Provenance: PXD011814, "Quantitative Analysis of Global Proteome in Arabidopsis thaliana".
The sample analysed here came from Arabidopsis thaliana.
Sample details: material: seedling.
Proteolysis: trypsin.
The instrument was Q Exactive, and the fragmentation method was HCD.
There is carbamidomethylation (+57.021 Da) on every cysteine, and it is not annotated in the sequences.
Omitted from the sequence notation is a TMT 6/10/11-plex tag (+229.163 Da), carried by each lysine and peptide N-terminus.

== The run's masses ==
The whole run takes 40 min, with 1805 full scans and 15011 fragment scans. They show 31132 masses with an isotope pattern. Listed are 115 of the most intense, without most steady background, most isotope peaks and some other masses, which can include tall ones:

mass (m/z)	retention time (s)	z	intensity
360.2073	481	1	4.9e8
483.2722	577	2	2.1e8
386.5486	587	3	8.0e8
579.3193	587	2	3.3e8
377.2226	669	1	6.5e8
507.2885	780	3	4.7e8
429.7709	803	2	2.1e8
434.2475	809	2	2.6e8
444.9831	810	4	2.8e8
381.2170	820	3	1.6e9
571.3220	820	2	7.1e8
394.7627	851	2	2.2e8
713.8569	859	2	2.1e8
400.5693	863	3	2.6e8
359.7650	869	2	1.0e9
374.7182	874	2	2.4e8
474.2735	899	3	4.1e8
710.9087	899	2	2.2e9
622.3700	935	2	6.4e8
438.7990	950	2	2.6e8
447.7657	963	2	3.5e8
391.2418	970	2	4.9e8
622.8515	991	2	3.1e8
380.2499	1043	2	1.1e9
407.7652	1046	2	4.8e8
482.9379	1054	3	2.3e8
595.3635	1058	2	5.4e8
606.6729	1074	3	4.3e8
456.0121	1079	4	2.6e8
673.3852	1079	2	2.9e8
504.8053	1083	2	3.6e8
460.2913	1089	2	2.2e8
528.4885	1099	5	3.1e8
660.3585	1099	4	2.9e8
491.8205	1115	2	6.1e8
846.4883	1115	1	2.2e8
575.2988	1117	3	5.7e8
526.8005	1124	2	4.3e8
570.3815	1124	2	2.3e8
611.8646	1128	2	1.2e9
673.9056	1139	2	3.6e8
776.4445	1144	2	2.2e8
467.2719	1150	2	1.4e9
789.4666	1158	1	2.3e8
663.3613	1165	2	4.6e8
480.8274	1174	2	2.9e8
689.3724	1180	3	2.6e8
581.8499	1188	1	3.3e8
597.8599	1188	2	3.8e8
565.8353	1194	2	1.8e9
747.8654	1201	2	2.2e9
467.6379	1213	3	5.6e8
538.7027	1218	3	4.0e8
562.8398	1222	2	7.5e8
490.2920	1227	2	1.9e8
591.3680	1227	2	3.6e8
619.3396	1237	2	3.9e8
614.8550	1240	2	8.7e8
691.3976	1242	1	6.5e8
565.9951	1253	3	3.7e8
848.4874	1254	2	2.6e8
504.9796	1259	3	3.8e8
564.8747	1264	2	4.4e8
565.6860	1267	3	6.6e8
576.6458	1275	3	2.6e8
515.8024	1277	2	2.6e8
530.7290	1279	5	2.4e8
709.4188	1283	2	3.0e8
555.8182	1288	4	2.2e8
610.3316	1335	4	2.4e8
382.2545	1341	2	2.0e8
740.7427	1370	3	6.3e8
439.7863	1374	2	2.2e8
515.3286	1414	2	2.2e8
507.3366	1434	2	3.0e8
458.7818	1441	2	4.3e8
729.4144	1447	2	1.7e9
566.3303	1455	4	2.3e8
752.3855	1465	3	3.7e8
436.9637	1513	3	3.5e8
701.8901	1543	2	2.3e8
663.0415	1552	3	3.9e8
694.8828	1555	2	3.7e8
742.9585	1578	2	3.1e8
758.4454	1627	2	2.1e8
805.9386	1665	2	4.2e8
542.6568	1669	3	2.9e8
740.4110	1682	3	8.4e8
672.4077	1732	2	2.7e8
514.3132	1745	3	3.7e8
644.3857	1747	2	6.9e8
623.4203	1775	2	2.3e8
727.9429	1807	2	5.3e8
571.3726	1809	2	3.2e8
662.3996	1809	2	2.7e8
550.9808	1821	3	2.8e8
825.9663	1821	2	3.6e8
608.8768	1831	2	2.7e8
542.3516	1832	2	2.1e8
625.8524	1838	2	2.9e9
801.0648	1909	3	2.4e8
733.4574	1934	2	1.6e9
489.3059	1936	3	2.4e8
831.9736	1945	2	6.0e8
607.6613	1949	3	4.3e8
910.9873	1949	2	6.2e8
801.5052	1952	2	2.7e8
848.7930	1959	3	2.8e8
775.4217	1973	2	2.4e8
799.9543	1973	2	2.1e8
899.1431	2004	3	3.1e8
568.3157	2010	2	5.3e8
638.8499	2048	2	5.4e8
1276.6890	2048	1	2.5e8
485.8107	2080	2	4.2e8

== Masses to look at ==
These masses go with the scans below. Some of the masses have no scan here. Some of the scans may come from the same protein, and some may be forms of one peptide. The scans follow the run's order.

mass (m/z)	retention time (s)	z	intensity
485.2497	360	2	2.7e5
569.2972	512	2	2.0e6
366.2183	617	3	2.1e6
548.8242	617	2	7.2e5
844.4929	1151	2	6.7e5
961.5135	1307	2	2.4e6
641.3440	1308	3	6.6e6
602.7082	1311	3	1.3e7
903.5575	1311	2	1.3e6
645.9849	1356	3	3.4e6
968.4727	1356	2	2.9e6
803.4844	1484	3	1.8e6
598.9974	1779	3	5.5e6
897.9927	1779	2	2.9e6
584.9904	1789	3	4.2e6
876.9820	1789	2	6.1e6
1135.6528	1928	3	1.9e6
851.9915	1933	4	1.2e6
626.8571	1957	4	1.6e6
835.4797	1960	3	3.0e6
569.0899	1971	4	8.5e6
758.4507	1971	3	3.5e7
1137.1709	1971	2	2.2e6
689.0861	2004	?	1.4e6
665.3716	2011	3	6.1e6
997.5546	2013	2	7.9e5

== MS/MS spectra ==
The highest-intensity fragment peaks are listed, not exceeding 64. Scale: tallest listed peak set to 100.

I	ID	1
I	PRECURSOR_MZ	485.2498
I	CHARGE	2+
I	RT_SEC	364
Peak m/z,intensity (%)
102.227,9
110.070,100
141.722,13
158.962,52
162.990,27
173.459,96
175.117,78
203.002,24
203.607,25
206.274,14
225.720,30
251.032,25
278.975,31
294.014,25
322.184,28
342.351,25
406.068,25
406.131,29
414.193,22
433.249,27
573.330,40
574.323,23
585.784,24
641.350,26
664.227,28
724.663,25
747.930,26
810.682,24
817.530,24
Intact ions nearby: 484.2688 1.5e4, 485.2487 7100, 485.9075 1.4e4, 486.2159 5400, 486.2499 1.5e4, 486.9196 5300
Assignments: no ion series assigned
What it could be: unidentified

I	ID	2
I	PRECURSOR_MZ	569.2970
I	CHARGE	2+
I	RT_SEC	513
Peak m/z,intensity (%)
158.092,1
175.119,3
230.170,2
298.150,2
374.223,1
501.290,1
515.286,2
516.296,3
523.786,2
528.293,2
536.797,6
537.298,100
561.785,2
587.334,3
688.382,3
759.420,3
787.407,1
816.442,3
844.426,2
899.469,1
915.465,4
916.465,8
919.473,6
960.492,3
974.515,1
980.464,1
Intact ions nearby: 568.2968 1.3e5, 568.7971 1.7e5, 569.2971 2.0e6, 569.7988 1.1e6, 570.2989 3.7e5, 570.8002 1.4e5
Assignments: 175.12: y1; 374.22: b2; 516.30: b4; 587.33: b5; 688.38: b6; 759.42: b7; 816.44: b8; 158.09: y1-NH3; 787.41: y9-CH4SO; 537.30: p-CH4SO 2+; 230.17: whole tag
What it could be:
* GSAAATAGM[+15.9949]R, fairly confident, 90%

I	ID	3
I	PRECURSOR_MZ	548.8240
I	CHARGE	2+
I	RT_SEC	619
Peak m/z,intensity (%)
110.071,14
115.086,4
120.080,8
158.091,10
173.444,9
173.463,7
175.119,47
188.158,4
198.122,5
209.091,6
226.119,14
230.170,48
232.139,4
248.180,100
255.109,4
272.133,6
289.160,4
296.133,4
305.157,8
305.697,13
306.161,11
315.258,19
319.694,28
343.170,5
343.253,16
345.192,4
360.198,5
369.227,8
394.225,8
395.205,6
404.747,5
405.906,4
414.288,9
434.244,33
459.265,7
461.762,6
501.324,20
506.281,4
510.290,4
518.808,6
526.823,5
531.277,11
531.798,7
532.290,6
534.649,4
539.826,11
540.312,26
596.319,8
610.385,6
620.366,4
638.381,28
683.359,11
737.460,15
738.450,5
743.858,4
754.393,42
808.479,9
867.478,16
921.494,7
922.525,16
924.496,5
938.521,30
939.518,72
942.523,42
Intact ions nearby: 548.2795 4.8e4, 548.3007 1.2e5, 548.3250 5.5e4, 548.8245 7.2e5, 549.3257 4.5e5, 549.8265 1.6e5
Assignments: 175.12: y1; 289.16: y2; 360.20: y3; 459.27: y4; 596.32: y5; 683.36: y6; 754.39: y7; 343.25: b1; 414.29: b2; 501.32: b3; 638.38: b4; 319.69: b4 2+; 737.46: b5; 369.23: b5 2+; 808.48: b6; 404.75: b6 2+; 922.53: b7; 461.76: b7 2+; 158.09: y1-NH3; 272.13: y2-NH3; 343.17: y3-NH3; 620.37: b4-H2O; 315.26: a1; 610.39: a4; 539.83: p-H2O 2+; 540.31: p-NH3 2+; 296.13: int ASH; 395.21: int ASHV; 110.07: imm H; 230.17: whole tag
What it could be:
* IASHVANR, confident, 99%

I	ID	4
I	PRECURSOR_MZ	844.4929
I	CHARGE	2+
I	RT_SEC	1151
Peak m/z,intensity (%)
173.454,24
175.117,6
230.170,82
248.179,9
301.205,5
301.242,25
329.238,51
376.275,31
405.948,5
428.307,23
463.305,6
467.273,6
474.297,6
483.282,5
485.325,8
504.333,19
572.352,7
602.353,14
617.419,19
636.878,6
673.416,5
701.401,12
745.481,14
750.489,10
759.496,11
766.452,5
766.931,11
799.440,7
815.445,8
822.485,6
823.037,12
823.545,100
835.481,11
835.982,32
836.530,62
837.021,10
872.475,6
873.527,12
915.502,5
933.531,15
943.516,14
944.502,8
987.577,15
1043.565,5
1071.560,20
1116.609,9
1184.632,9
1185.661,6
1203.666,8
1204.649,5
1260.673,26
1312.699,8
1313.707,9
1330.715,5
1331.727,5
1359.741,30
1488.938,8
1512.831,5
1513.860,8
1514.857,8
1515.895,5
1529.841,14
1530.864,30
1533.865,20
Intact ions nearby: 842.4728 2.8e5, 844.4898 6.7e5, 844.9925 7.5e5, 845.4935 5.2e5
Assignments: 376.28: y1; 504.33: y2; 617.42: y3; 745.48: y4; 873.53: y6; 987.58: y7; 1116.61: y8; 1203.67: y9; 1260.67: y10; 1359.74: y11; 329.24: b1; 428.31: b2; 485.33: b3; 572.35: b4; 701.40: b5; 815.45: b6; 872.48: b7; 943.52: b8; 1071.56: b9; 1184.63: b10; 1312.70: b11; 1185.66: y9-H2O; 301.24: a1; 915.50: a8; 1043.57: a9; 835.48: p-H2O 2+; 835.98: p-NH3 2+; 230.17: whole tag; 1313.71: b11 isotope
What it could be:
* VVGSENGAQLQK, confident, 99%

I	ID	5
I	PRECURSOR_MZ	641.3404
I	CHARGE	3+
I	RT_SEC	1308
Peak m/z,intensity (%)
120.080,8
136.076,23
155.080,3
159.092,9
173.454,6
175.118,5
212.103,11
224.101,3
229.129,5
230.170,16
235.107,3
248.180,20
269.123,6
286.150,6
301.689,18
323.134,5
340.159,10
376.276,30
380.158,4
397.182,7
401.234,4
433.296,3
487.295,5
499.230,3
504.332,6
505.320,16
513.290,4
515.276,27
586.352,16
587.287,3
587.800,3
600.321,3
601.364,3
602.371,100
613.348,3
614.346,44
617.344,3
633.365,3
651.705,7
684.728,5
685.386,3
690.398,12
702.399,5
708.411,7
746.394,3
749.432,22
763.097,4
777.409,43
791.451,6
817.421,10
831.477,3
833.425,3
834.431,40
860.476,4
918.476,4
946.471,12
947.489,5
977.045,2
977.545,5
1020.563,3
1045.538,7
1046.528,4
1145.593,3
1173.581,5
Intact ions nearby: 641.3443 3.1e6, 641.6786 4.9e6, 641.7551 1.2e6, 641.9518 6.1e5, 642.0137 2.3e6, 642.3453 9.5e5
Assignments: 376.28: y1; 505.32: y2; 602.37: y3; 301.69: y3 2+; 749.43: y4; 401.23: b2; 515.28: b3; 614.35: b4; 777.41: b5; 834.43: b6; 1173.58: b9; 860.48: y5-NH3; 586.35: a4; 1145.59: a9; 155.08: int GP; 212.10: int PN; 269.12: int GPN; 340.16: int PNQ; 397.18: int GPNQ; 120.08: imm F; 136.08: imm Y; 230.17: whole tag
What it could be:
* GNNVYGPNQFPEK, fairly confident, 90%
Probably co-isolated: SAQSVDEWTGEQK (3+), giving 504.33: y2; 690.40: y4; 702.40: b5; 791.45: y5; 817.42: b6; 946.47: b7

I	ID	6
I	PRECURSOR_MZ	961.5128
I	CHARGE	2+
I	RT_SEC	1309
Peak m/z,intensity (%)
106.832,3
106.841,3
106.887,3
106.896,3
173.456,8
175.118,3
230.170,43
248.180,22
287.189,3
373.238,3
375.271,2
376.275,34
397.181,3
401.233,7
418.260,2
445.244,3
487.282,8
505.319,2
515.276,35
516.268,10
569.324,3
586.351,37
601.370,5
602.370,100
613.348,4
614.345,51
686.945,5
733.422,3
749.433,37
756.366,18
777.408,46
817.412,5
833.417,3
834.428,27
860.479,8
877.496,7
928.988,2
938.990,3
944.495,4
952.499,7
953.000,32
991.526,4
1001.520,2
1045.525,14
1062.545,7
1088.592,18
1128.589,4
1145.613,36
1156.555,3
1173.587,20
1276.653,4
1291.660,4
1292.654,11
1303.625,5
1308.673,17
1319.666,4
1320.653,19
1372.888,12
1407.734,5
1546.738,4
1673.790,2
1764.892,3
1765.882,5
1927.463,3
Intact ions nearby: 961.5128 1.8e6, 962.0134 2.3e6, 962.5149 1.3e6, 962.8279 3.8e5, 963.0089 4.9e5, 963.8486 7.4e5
The same neutral mass as scan 5, in a different charge state and at about the same time. Recurring here: that scan's b4, b5, b6, b9, y1, y2, y3 and y4.
Assignments: 376.28: y1; 505.32: y2; 602.37: y3; 749.43: y4; 877.50: y5; 1088.59: y7; 1145.61: y8; 1308.67: y9; 1407.73: y10; 287.19: b1; 401.23: b2; 515.28: b3; 614.35: b4; 777.41: b5; 834.43: b6; 1045.53: b8; 1173.59: b9; 1320.65: b10; 1546.74: b12; 1128.59: y8-NH3; 1291.66: y9-NH3; 1156.56: b9-NH3; 1303.63: b10-NH3; 373.24: a2; 487.28: a3; 586.35: a4; 1292.65: a10; 952.50: p-H2O 2+; 953.00: p-NH3 2+; 397.18: int GPNQ; 230.17: whole tag
What it could be:
* GNNVYGPNQFPEK, confident, 99%

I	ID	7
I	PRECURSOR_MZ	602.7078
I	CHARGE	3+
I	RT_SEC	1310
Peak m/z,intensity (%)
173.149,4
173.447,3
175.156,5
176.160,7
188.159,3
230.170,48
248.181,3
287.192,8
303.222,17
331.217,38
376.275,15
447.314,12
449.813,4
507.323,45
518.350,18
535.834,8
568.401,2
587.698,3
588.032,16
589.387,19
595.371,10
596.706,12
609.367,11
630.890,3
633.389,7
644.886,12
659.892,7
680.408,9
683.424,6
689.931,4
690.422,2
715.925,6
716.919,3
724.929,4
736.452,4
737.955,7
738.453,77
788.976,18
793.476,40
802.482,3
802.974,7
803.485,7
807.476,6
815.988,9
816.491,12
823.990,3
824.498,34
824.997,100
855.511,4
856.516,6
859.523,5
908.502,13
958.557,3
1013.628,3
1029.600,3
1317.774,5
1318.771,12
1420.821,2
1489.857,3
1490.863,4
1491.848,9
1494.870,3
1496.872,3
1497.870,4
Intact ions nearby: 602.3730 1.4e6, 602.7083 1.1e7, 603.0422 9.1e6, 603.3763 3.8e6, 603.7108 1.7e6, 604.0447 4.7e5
Assignments: 376.28: y1; 447.31: y2; 518.35: y3; 589.39: y4; 736.45: y5; 793.48: y6; 908.50: y7; 633.39: y8 2+; 689.93: y9 2+; 738.45: y10 2+; 331.22: b1; 449.81: b4 2+; 507.32: b5 2+; 535.83: b6 2+; 609.37: b7 2+; 644.89: b8 2+; 680.41: b9 2+; 715.93: b10 2+; 303.22: a1; 596.71: p-H2O 3+; 568.40: int PLK; 683.42: int PLKD; 230.17: whole tag
What it could be:
* TPLKDGFAAAK, confident, 99%

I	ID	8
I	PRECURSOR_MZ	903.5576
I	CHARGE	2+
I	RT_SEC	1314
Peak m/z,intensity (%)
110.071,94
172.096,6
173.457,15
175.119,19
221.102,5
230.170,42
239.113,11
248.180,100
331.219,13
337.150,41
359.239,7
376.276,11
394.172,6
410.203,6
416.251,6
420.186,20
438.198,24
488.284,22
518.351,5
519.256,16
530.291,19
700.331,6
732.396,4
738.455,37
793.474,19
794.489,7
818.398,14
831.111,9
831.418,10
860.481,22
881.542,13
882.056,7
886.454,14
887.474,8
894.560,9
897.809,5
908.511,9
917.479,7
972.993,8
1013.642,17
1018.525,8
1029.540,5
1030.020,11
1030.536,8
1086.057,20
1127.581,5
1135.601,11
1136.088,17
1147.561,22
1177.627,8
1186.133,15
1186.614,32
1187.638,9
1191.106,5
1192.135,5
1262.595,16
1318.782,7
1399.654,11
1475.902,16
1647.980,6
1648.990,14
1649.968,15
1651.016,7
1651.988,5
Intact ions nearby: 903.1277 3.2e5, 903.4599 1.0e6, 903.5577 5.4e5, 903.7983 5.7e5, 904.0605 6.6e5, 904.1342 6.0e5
The same neutral mass as scan 7, in a different charge state and at about the same time. Recurring here: that scan's b1, y1, y3, y6, y7 and y10 2+.
Assignments: 376.28: y1; 518.35: y3; 793.47: y6; 908.51: y7; 1475.90: y10; 738.46: y10 2+; 331.22: b1; 1013.64: b5; 894.56: p-H2O 2+; 230.17: whole tag
What it could be:
* TPLKDGFAAAK, fairly confident, 90%

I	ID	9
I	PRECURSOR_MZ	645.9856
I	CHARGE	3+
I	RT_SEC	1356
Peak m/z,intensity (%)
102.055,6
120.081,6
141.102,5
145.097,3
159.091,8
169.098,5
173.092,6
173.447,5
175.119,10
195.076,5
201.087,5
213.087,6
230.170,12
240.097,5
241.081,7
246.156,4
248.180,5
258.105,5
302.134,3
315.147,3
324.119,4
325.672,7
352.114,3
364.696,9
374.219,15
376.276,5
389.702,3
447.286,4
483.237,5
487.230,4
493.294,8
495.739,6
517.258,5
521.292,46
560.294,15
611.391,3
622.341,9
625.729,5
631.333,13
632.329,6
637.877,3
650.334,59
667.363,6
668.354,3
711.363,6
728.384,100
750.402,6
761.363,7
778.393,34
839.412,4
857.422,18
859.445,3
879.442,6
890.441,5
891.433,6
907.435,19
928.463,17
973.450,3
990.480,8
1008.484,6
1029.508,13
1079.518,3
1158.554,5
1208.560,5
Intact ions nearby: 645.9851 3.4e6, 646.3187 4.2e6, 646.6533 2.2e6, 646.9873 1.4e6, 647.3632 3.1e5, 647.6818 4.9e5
Assignments: 175.12: y1; 246.16: y2; 560.29: y4; 631.33: y5; 728.38: y6; 364.70: y6 2+; 857.42: y7; 928.46: y8; 1029.51: y9; 1158.55: y10; 374.22: b2; 521.29: b3; 650.33: b4; 778.39: b5; 907.44: b6; 1008.48: b7; 1079.52: b8; 1208.56: b9; 711.36: y6-NH3; 839.41: y7-H2O; 632.33: b4-H2O; 761.36: b5-NH3; 990.48: b7-H2O; 493.29: a3; 622.34: a4; 750.40: a5; 879.44: a6; 141.10: int PA-CO; 145.10: int TA-CO; 169.10: int PA; 173.09: int TA; 201.09: int AE; 302.13: int ETA; 315.15: int WQ; 483.24: int PAWQ; 102.06: imm E; 120.08: imm F; 159.09: imm W; 230.17: whole tag
What it could be:
* SGFEQETAEPAWQAR, confident, 99%

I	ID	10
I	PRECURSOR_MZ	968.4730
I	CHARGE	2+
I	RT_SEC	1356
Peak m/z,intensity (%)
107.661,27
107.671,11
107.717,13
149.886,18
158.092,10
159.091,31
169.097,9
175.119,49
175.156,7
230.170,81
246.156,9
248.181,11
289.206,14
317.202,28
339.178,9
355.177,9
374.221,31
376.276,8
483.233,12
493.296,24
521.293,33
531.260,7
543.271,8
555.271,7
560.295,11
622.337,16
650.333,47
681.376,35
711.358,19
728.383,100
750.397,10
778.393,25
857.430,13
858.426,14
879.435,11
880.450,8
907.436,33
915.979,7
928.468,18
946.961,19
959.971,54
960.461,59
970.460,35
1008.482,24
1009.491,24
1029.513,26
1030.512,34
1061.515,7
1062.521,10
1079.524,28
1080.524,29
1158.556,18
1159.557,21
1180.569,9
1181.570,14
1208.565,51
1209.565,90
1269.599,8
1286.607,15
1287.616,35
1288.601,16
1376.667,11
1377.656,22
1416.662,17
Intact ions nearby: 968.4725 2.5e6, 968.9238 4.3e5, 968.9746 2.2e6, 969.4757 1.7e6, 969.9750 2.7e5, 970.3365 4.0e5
The same neutral mass as scan 9, in a different charge state and at about the same time. The peaks in common include that scan's y1, y2, y4, y6, y7, y8, y9 and y10.
Assignments: 175.12: y1; 246.16: y2; 560.30: y4; 728.38: y6; 857.43: y7; 928.47: y8; 1029.51: y9; 1158.56: y10; 1286.61: y11; 317.20: b1; 374.22: b2; 521.29: b3; 650.33: b4; 778.39: b5; 907.44: b6; 1008.48: b7; 1079.52: b8; 1208.57: b9; 1376.67: b11; 158.09: y1-NH3; 543.27: y4-NH3; 711.36: y6-NH3; 1269.60: y11-NH3; 1061.52: b8-H2O; 1287.62: b10-H2O; 1288.60: b10-NH3; 289.21: a1; 493.30: a3; 622.34: a4; 750.40: a5; 1180.57: a9; 959.97: p-NH3 2+; 169.10: int PA; 355.18: int PAW; 483.23: int PAWQ; 159.09: imm W; 230.17: whole tag; 1009.49: b7 isotope; 1080.52: b8 isotope; 1159.56: y10 isotope
What it could be:
* SGFEQETAEPAWQAR, confident, 99%

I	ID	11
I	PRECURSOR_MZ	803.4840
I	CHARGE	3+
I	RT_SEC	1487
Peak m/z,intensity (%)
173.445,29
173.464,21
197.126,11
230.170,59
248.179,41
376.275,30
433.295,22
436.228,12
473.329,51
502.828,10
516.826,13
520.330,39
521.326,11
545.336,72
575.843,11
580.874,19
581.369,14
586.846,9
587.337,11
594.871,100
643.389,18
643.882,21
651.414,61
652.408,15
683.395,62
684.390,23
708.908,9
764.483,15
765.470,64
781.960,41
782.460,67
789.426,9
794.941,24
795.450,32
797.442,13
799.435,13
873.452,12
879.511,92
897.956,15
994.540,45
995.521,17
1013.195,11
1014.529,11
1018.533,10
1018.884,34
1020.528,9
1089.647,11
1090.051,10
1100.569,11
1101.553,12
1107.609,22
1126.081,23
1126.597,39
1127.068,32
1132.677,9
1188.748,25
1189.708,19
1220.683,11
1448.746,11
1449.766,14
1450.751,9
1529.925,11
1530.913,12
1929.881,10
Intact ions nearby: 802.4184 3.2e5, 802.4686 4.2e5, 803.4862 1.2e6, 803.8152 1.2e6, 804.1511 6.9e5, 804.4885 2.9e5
Assignments: 376.28: y1; 433.30: y2; 520.33: y3; 683.40: y4; 782.46: y5; 879.51: y6; 994.54: y7; 1107.61: y8; 516.83: b6 2+; 545.34: b7 2+; 1188.75: b8; 594.87: b8 2+; 651.41: b9 2+; 1529.93: b11; 765.47: b11 2+; 197.13: int PV; 230.17: whole tag
What it could be:
* KVASSTGVILDPVYSGK, confident, 99%

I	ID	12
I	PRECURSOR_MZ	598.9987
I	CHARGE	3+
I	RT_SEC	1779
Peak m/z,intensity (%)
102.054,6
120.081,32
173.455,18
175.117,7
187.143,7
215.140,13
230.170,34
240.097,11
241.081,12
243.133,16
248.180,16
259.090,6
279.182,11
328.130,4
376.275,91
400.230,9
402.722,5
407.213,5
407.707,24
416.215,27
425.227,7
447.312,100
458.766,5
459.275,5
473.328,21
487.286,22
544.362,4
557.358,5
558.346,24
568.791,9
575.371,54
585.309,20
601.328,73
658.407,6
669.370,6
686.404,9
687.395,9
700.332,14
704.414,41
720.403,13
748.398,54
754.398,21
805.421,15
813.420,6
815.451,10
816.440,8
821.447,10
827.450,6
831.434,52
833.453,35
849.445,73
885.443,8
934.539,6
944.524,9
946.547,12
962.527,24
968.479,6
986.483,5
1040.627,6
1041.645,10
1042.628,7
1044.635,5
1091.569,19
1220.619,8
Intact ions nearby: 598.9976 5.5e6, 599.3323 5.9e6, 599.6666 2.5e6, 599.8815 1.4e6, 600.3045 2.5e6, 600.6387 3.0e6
Assignments: 376.28: y1; 447.31: y2; 575.37: y3; 704.41: y4; 833.45: y5; 946.55: y6; 487.29: b2; 601.33: b3; 748.40: b4; 849.45: b5; 962.53: b6; 1091.57: b7; 1220.62: b8; 557.36: y3-H2O; 558.35: y3-NH3; 686.40: y4-H2O; 815.45: y5-H2O; 831.43: b5-H2O; 944.52: b6-H2O; 720.40: a4; 821.45: a5; 934.54: a6; 187.14: int TL-CO; 215.14: int TL; 241.08: int EE-H2O; 243.13: int LE; 259.09: int EE; 102.05: imm E; 120.08: imm F; 230.17: whole tag
What it could be:
* WANFTLEEQAK, confident, 99%

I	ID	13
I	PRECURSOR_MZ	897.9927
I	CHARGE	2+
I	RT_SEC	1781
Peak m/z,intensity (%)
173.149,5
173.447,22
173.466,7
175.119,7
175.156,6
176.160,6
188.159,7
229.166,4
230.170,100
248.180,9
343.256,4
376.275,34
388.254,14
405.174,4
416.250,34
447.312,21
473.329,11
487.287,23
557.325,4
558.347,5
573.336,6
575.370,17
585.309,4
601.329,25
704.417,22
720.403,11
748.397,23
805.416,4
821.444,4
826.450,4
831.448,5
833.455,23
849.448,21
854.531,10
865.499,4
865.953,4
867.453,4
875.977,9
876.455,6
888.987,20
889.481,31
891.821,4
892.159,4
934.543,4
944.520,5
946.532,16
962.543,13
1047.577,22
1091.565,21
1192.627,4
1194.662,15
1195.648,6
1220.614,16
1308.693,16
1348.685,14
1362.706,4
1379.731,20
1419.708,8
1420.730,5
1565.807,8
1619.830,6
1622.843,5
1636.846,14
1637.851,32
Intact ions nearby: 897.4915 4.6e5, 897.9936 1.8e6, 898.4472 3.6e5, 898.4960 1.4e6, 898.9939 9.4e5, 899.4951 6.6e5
Same neutral mass as scan 12, in a different charge state and at about the same time. Shared peaks include that scan's b7, b8, y1, y2, y3, y4, y5 and y6.
Assignments: 376.28: y1; 447.31: y2; 575.37: y3; 704.42: y4; 833.46: y5; 946.53: y6; 1047.58: y7; 1194.66: y8; 1308.69: y9; 1379.73: y10; 416.25: b1; 487.29: b2; 601.33: b3; 748.40: b4; 849.45: b5; 962.54: b6; 1091.57: b7; 1220.61: b8; 1348.69: b9; 1419.71: b10; 558.35: y3-NH3; 1362.71: y10-NH3; 831.45: b5-H2O; 944.52: b6-H2O; 388.25: a1; 573.34: a3; 720.40: a4; 821.44: a5; 888.99: p-H2O 2+; 889.48: p-NH3 2+; 230.17: whole tag
What it could be:
* WANFTLEEQAK, confident, 99%

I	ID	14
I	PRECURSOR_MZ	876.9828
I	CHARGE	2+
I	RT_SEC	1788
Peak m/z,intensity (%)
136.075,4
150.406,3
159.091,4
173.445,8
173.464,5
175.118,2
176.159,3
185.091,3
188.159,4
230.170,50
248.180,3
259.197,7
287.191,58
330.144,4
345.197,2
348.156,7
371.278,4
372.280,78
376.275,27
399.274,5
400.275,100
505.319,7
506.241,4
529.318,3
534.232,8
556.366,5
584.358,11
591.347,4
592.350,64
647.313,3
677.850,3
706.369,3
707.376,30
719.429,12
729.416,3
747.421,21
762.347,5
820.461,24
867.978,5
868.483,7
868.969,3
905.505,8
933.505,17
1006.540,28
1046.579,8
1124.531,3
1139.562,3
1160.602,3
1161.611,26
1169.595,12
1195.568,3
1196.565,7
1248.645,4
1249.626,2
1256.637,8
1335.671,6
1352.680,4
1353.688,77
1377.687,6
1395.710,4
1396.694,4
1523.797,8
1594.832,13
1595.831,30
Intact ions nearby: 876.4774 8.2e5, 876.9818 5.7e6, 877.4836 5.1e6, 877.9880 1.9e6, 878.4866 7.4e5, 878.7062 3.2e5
Assignments: 376.28: y1; 505.32: y2; 592.35: y3; 707.38: y4; 820.46: y5; 1006.54: y6; 1169.60: y7; 1256.64: y8; 1353.69: y9; 287.19: b1; 400.28: b2; 584.36: b4; 747.42: b5; 933.51: b6; 1046.58: b7; 1161.61: b8; 1248.65: b9; 1377.69: b10; 1335.67: y9-H2O; 729.42: b5-H2O; 259.20: a1; 372.28: a2; 556.37: a4; 719.43: a5; 905.51: a6; 867.98: p-H2O 2+; 185.09: int PS; 330.14: int PSY-H2O; 348.16: int PSY; 534.23: int PSYW; 647.31: int PSYWI; 762.35: int PSYWID; 136.08: imm Y; 159.09: imm W; 230.17: whole tag; 868.48: p-H2O 2+ isotope
What it could be:
* GIPSYWIDSEK, confident, 99%

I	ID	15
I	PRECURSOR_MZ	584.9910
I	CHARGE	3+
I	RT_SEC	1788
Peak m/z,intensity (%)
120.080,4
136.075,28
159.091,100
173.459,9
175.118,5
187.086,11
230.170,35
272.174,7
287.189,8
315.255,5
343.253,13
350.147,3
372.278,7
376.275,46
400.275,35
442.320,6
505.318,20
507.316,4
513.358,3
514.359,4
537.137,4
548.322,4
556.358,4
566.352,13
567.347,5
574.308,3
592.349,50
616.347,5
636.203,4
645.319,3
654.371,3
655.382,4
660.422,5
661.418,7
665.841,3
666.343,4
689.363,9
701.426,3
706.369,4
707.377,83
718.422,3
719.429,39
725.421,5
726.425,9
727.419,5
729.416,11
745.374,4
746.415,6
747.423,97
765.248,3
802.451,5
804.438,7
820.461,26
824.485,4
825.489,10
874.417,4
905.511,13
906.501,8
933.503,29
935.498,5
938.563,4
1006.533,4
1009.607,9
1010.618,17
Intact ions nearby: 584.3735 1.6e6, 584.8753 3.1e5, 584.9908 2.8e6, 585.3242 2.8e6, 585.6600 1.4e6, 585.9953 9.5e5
The same neutral mass as scan 14, at another charge and at about the same time. The peaks in common include that scan's b5, b6, y1, y2, y3, y4, y5 and y6.
Assignments: 376.28: y1; 505.32: y2; 592.35: y3; 707.38: y4; 820.46: y5; 1006.53: y6; 287.19: b1; 400.28: b2; 747.42: b5; 933.50: b6; 689.36: y4-H2O; 802.45: y5-H2O; 566.35: b4-H2O; 729.42: b5-H2O; 372.28: a2; 719.43: a5; 905.51: a6; 350.15: int YW; 136.08: imm Y; 159.09: imm W; 230.17: whole tag
What it could be:
* GIPSYWIDSEK, confident, 99%

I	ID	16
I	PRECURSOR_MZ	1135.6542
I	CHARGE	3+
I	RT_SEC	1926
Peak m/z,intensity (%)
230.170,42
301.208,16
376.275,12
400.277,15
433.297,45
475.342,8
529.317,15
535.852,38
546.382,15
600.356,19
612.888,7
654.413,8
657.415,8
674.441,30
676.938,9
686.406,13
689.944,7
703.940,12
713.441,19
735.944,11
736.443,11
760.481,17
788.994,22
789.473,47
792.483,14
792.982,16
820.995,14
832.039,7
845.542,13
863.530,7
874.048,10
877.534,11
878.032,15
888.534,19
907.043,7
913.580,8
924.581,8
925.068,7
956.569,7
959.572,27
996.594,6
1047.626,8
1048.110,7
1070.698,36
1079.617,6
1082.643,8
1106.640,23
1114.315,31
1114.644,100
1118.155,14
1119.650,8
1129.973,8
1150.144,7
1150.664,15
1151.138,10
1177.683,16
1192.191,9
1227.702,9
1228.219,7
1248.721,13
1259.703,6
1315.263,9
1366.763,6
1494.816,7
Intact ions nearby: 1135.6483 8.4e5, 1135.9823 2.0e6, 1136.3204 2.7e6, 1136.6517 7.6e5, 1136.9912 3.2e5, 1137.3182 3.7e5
Assignments: 376.28: y1; 433.30: y2; 546.38: y3; 674.44: y4; 789.47: y5; 888.53: y6; 959.57: y7; 1106.64: y8; 1177.68: y9; 1248.72: y10; 301.21: b1; 400.28: b2; 529.32: b3; 600.36: b4; 713.44: b5; 1070.70: b6; 535.85: b6 2+; 612.89: b8 2+; 686.41: b9 2+; 735.94: b10 2+; 792.48: b11 2+; 821.00: b12 2+; 877.53: b13 2+; 956.57: b15 2+; 1114.64: b19 2+; 1150.14: b20 2+; 657.42: y4-NH3; 1494.82: y26-NH3 2+; 1114.32: p-CH4SO 3+; 1129.97: p-NH3 3+; 230.17: whole tag; 736.44: b10 2+ isotope; 792.98: b11 2+ isotope; 878.03: b13 2+ isotope
What it could be:
* AVEAIKPGM[+15.9949]VLGLGTGSTAAFAVDQIGK, confident, 99%

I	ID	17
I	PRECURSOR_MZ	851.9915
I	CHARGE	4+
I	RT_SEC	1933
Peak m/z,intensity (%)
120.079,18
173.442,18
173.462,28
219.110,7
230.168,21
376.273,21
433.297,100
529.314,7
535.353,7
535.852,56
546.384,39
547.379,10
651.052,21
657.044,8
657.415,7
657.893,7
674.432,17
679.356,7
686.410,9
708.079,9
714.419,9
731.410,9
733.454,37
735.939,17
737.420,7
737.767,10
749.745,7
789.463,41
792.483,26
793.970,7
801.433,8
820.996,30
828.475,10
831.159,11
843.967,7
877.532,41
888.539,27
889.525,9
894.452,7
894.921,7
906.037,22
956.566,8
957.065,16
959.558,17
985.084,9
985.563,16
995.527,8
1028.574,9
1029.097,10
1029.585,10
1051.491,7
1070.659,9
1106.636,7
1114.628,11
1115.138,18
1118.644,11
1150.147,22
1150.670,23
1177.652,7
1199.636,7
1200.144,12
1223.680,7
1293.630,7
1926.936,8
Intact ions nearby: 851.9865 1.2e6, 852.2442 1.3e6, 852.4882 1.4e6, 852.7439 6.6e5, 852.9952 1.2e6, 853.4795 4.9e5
The same neutral mass as scan 16, in a different charge state and at about the same time. Shared peaks include that scan's y1, y2, y3, y4, y5, y6, y7 and y8.
Assignments: 376.27: y1; 433.30: y2; 546.38: y3; 674.43: y4; 789.46: y5; 888.54: y6; 959.56: y7; 1106.64: y8; 529.31: b3; 535.85: b6 2+; 686.41: b9 2+; 735.94: b10 2+; 792.48: b11 2+; 821.00: b12 2+; 877.53: b13 2+; 906.04: b14 2+; 956.57: b15 2+; 985.08: b16 2+; 1114.63: b19 2+; 1150.15: b20 2+; 1223.68: b21 2+; 657.42: y4-NH3; 219.11: int AF; 120.08: imm F; 230.17: whole tag; 957.07: b15 2+ isotope; 1115.14: b19 2+ isotope
What it could be:
* AVEAIKPGM[+15.9949]VLGLGTGSTAAFAVDQIGK, confident, 98%

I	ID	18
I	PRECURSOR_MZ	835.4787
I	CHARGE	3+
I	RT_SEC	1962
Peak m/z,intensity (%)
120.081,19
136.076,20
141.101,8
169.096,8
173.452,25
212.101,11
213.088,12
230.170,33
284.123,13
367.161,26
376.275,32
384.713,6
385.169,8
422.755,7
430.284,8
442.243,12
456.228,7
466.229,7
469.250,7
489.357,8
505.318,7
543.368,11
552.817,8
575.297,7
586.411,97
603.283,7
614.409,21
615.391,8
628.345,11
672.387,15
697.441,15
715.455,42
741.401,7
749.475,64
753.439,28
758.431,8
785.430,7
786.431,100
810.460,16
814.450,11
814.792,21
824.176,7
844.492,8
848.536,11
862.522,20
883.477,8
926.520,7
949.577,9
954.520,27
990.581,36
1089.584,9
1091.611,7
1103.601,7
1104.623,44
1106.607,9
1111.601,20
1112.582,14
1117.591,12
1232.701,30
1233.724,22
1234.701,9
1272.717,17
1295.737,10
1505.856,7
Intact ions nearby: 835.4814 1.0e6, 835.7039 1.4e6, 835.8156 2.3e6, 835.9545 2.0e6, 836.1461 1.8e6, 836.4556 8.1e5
Assignments: 376.28: y1; 489.36: y2; 586.41: y3; 749.48: y4; 848.54: y5; 949.58: y6; 1232.70: y9; 430.28: b2; 543.37: b3; 614.41: b4; 715.46: b5; 862.52: b6; 990.58: b7; 1104.62: b8; 1272.72: b10; 697.44: b5-H2O; 141.10: int PA-CO; 169.10: int PA; 212.10: int NP; 213.09: int PD; 284.12: int APD; 385.17: int PDAT; 120.08: imm F; 136.08: imm Y; 230.17: whole tag
What it could be:
* LSIATFQNPAPDATVYPLK, confident, 99%

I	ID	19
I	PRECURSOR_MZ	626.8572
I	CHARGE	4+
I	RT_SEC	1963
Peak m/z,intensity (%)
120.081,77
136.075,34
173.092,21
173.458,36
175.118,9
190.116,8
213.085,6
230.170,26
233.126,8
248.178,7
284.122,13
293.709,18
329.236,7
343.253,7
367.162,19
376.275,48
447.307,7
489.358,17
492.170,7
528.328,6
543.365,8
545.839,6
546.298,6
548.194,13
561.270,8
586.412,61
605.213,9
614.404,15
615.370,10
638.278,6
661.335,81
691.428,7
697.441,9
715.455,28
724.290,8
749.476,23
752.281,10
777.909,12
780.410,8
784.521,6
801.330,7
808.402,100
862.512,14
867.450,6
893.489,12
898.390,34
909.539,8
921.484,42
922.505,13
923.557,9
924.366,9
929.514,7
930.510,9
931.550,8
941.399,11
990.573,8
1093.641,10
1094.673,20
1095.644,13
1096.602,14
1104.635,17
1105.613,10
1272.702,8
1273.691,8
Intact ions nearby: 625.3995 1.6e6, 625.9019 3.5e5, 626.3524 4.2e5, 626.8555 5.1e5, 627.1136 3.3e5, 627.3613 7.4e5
Same neutral mass as scan 18, at another charge and at about the same time. The peaks in common include that scan's b6, b7, b8, b10, y1, y2, y3 and y4.
Assignments: 376.28: y1; 489.36: y2; 586.41: y3; 293.71: y3 2+; 749.48: y4; 343.25: b1; 543.37: b3; 614.40: b4; 715.46: b5; 862.51: b6; 990.57: b7; 1104.64: b8; 1272.70: b10; 697.44: b5-H2O; 284.12: int APD; 120.08: imm F; 136.08: imm Y; 230.17: whole tag
What it could be:
* LSIATFQNPAPDATVYPLK, confident, 99%

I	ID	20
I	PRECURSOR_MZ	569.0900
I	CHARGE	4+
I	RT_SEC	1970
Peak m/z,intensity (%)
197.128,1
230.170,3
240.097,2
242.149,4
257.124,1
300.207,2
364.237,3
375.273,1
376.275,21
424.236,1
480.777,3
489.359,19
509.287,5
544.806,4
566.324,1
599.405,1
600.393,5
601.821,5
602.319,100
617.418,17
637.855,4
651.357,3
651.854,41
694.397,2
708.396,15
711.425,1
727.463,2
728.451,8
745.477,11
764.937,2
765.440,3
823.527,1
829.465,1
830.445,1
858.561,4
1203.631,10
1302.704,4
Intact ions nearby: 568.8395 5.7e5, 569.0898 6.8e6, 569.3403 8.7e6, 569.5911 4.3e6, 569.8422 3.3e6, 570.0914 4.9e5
Assignments: 376.28: y1; 489.36: y2; 617.42: y3; 745.48: y4; 858.56: y5; 424.24: b6 2+; 480.78: b7 2+; 509.29: b8 2+; 544.81: b9 2+; 1203.63: b10; 602.32: b10 2+; 1302.70: b11; 651.85: b11 2+; 708.40: b12 2+; 764.94: b13 2+; 599.41: y3-H2O; 600.39: y3-NH3; 727.46: y4-H2O; 728.45: y4-NH3; 242.15: int LQ; 257.12: int QQ; 230.17: whole tag; 765.44: b13 2+ isotope
What it could be:
* RAEGGFLGADVILQQLK, confident, 99%

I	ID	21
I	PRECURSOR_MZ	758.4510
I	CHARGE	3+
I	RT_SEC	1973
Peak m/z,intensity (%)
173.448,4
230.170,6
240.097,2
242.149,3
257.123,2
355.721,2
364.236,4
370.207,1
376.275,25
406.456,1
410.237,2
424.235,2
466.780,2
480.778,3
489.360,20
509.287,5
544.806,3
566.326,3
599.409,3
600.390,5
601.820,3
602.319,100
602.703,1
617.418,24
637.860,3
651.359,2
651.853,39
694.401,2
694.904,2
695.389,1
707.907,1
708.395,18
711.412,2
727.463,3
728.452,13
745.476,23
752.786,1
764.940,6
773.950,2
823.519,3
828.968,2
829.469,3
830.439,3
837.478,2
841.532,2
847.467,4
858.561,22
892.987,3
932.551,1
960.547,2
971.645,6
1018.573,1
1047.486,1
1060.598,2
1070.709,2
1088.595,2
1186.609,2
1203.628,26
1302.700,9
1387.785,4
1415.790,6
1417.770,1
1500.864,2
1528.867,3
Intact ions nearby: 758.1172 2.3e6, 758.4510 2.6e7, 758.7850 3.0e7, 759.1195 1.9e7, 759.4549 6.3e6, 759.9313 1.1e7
Same neutral mass as scan 20, at another charge and at about the same time. The peaks in common include scan 20's b11 2+, b12 2+, b13 2+, y1, y2, y3, y4 and y5.
Assignments: 376.28: y1; 489.36: y2; 617.42: y3; 745.48: y4; 858.56: y5; 971.65: y6; 1070.71: y7; 847.47: b6; 424.24: b6 2+; 960.55: b7; 480.78: b7 2+; 509.29: b8 2+; 1088.60: b9; 544.81: b9 2+; 1203.63: b10; 602.32: b10 2+; 1302.70: b11; 651.85: b11 2+; 1415.79: b12; 708.40: b12 2+; 1528.87: b13; 764.94: b13 2+; 828.97: b14 2+; 599.41: y3-H2O; 600.39: y3-NH3; 727.46: y4-H2O; 728.45: y4-NH3; 841.53: y5-NH3; 830.44: b6-NH3; 1186.61: b10-NH3; 932.55: a7; 1387.79: a12; 1500.86: a13; 242.15: int LQ; 257.12: int QQ; 370.21: int LQQ; 230.17: whole tag; 829.47: b14 2+ isotope
What it could be:
* RAEGGFLGADVILQQLK, confident, 99%

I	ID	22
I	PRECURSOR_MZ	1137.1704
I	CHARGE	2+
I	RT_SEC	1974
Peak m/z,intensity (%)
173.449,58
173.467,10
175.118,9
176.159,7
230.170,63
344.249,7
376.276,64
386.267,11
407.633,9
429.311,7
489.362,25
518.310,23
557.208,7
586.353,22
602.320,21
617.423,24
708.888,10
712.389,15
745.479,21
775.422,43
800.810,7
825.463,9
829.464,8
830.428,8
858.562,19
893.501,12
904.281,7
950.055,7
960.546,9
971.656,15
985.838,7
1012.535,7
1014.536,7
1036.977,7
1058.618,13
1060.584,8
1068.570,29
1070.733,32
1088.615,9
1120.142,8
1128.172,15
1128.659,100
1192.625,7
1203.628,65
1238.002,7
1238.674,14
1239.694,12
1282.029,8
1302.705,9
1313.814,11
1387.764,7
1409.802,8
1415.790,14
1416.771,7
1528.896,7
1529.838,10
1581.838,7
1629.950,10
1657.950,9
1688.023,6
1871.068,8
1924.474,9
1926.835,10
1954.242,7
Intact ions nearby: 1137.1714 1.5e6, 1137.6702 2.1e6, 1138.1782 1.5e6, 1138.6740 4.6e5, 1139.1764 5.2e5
Same neutral mass as scan 20, in a different charge state and at about the same time. Shared peaks include scan 20's b10, b10 2+, b11, y1, y2, y3, y4 and y5.
Assignments: 376.28: y1; 489.36: y2; 617.42: y3; 745.48: y4; 858.56: y5; 971.66: y6; 1070.73: y7; 1313.81: y10; 1688.02: y14; 386.27: b1; 586.35: b3; 960.55: b7; 1088.62: b9; 1203.63: b10; 602.32: b10 2+; 1302.71: b11; 1415.79: b12; 1528.90: b13; 1871.07: y16-NH3; 829.46: b6-H2O; 830.43: b6-NH3; 429.31: a2; 1128.17: p-H2O 2+; 1128.66: p-NH3 2+; 230.17: whole tag
What it could be:
* RAEGGFLGADVILQQLK, confident, 99%

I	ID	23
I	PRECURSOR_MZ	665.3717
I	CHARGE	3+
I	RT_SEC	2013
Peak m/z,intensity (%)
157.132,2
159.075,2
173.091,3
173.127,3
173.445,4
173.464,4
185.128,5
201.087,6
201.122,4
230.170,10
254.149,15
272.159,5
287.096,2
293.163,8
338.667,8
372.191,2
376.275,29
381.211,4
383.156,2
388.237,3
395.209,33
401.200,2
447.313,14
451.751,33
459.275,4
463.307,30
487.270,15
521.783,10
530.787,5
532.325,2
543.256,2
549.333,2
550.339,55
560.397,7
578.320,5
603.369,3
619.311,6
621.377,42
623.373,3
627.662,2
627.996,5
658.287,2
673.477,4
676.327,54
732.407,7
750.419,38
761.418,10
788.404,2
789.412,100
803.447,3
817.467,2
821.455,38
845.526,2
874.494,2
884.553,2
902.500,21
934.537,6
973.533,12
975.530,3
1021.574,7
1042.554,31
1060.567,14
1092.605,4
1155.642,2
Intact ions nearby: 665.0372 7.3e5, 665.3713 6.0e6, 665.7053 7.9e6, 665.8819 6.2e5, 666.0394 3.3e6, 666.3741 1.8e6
Assignments: 376.28: y1; 463.31: y2; 550.34: y3; 621.38: y4; 750.42: y5; 821.46: y6; 934.54: y7; 1021.57: y8; 1092.61: y9; 388.24: b2; 459.28: b3; 619.31: b4; 676.33: b5; 789.41: b6; 902.50: b7; 973.53: b8; 1060.57: b9; 532.33: y3-H2O; 603.37: y4-H2O; 732.41: y5-H2O; 803.45: y6-H2O; 1042.55: b9-H2O; 1155.64: b10-H2O; 761.42: a6; 157.13: int LA-CO; 159.08: int AS; 173.09: int AE-CO; 173.13: int SL-CO; 185.13: int LA; 201.09: int AE; 201.12: int SL; 254.15: int LAS-H2O; 272.16: int LAS; 401.20: int SLAE; 230.17: whole tag
What it could be:
* SAACGLLASLAEASSK, confident, 99%

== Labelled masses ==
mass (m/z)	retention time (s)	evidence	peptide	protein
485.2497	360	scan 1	unknown	-
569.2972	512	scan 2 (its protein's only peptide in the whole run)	GSAAATAGM[+15.9949]R	Protein transport protein Sec61 subunit beta (A0A178UKY9) (rests on one peptide)
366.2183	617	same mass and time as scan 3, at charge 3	IASHVANR	RHM1 (or a close relative)
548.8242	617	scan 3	IASHVANR	RHM1 (or a close relative)
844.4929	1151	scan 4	VVGSENGAQLQK	GWD3
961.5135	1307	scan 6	GNNVYGPNQFPEK	RHM1 (or a close relative)
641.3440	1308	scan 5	GNNVYGPNQFPEK	RHM1 (or a close relative)
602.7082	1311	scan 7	TPLKDGFAAAK	RPI3
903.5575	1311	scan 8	TPLKDGFAAAK	RPI3
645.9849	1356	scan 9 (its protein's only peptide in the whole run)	SGFEQETAEPAWQAR	GNAT7 (rests on one peptide)
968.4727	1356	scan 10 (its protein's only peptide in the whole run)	SGFEQETAEPAWQAR	GNAT7 (rests on one peptide)
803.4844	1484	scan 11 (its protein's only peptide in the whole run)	KVASSTGVILDPVYSGK	DCD (rests on one peptide)
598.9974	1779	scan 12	WANFTLEEQAK	RHM1
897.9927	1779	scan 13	WANFTLEEQAK	RHM1
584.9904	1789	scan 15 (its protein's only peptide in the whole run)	GIPSYWIDSEK	ISPH (rests on one peptide)
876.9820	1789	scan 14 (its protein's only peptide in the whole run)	GIPSYWIDSEK	ISPH (rests on one peptide)
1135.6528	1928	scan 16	AVEAIKPGM[+15.9949]VLGLGTGSTAAFAVDQIGK	RPI3
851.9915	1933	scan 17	AVEAIKPGM[+15.9949]VLGLGTGSTAAFAVDQIGK	RPI3
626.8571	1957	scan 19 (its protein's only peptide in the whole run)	LSIATFQNPAPDATVYPLK	F3H (rests on one peptide)
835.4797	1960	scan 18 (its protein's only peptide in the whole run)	LSIATFQNPAPDATVYPLK	F3H (rests on one peptide)
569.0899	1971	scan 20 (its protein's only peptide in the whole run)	RAEGGFLGADVILQQLK	GDCST (rests on one peptide)
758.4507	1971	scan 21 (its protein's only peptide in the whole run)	RAEGGFLGADVILQQLK	GDCST (rests on one peptide)
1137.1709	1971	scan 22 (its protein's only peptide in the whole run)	RAEGGFLGADVILQQLK	GDCST (rests on one peptide)
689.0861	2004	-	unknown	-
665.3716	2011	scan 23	SAACGLLASLAEASSK	GWD3
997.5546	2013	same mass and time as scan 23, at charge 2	SAACGLLASLAEASSK	GWD3

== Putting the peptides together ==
- Scans 3, 5, 6, 12 and 13: 3 peptides of Trifunctional UDP-glucose 4,6-dehydratase/UDP-4-keto-6-deoxy-D-glucose 3,5-epimerase/UDP-4-keto-L-rhamnose-reductase RHM1 (RHM1, Q9SYM5). These scans cover residues 18-25, 186-198 and 618-628 of its 669 residues. 2 of the peptides could also come from a close relative.
- Scans 4 and 23: 2 peptides of Phosphoglucan, water dikinase, chloroplastic (GWD3, Q6ZY51). These scans cover residues 200-211 and 880-895 of its 1196 residues.
- Scans 7, 8, 16 and 17: 2 peptides of Probable ribose-5-phosphate isomerase 3, chloroplastic (RPI3, Q9S726). These scans cover residues 56-83 and 232-242 of its 276 residues.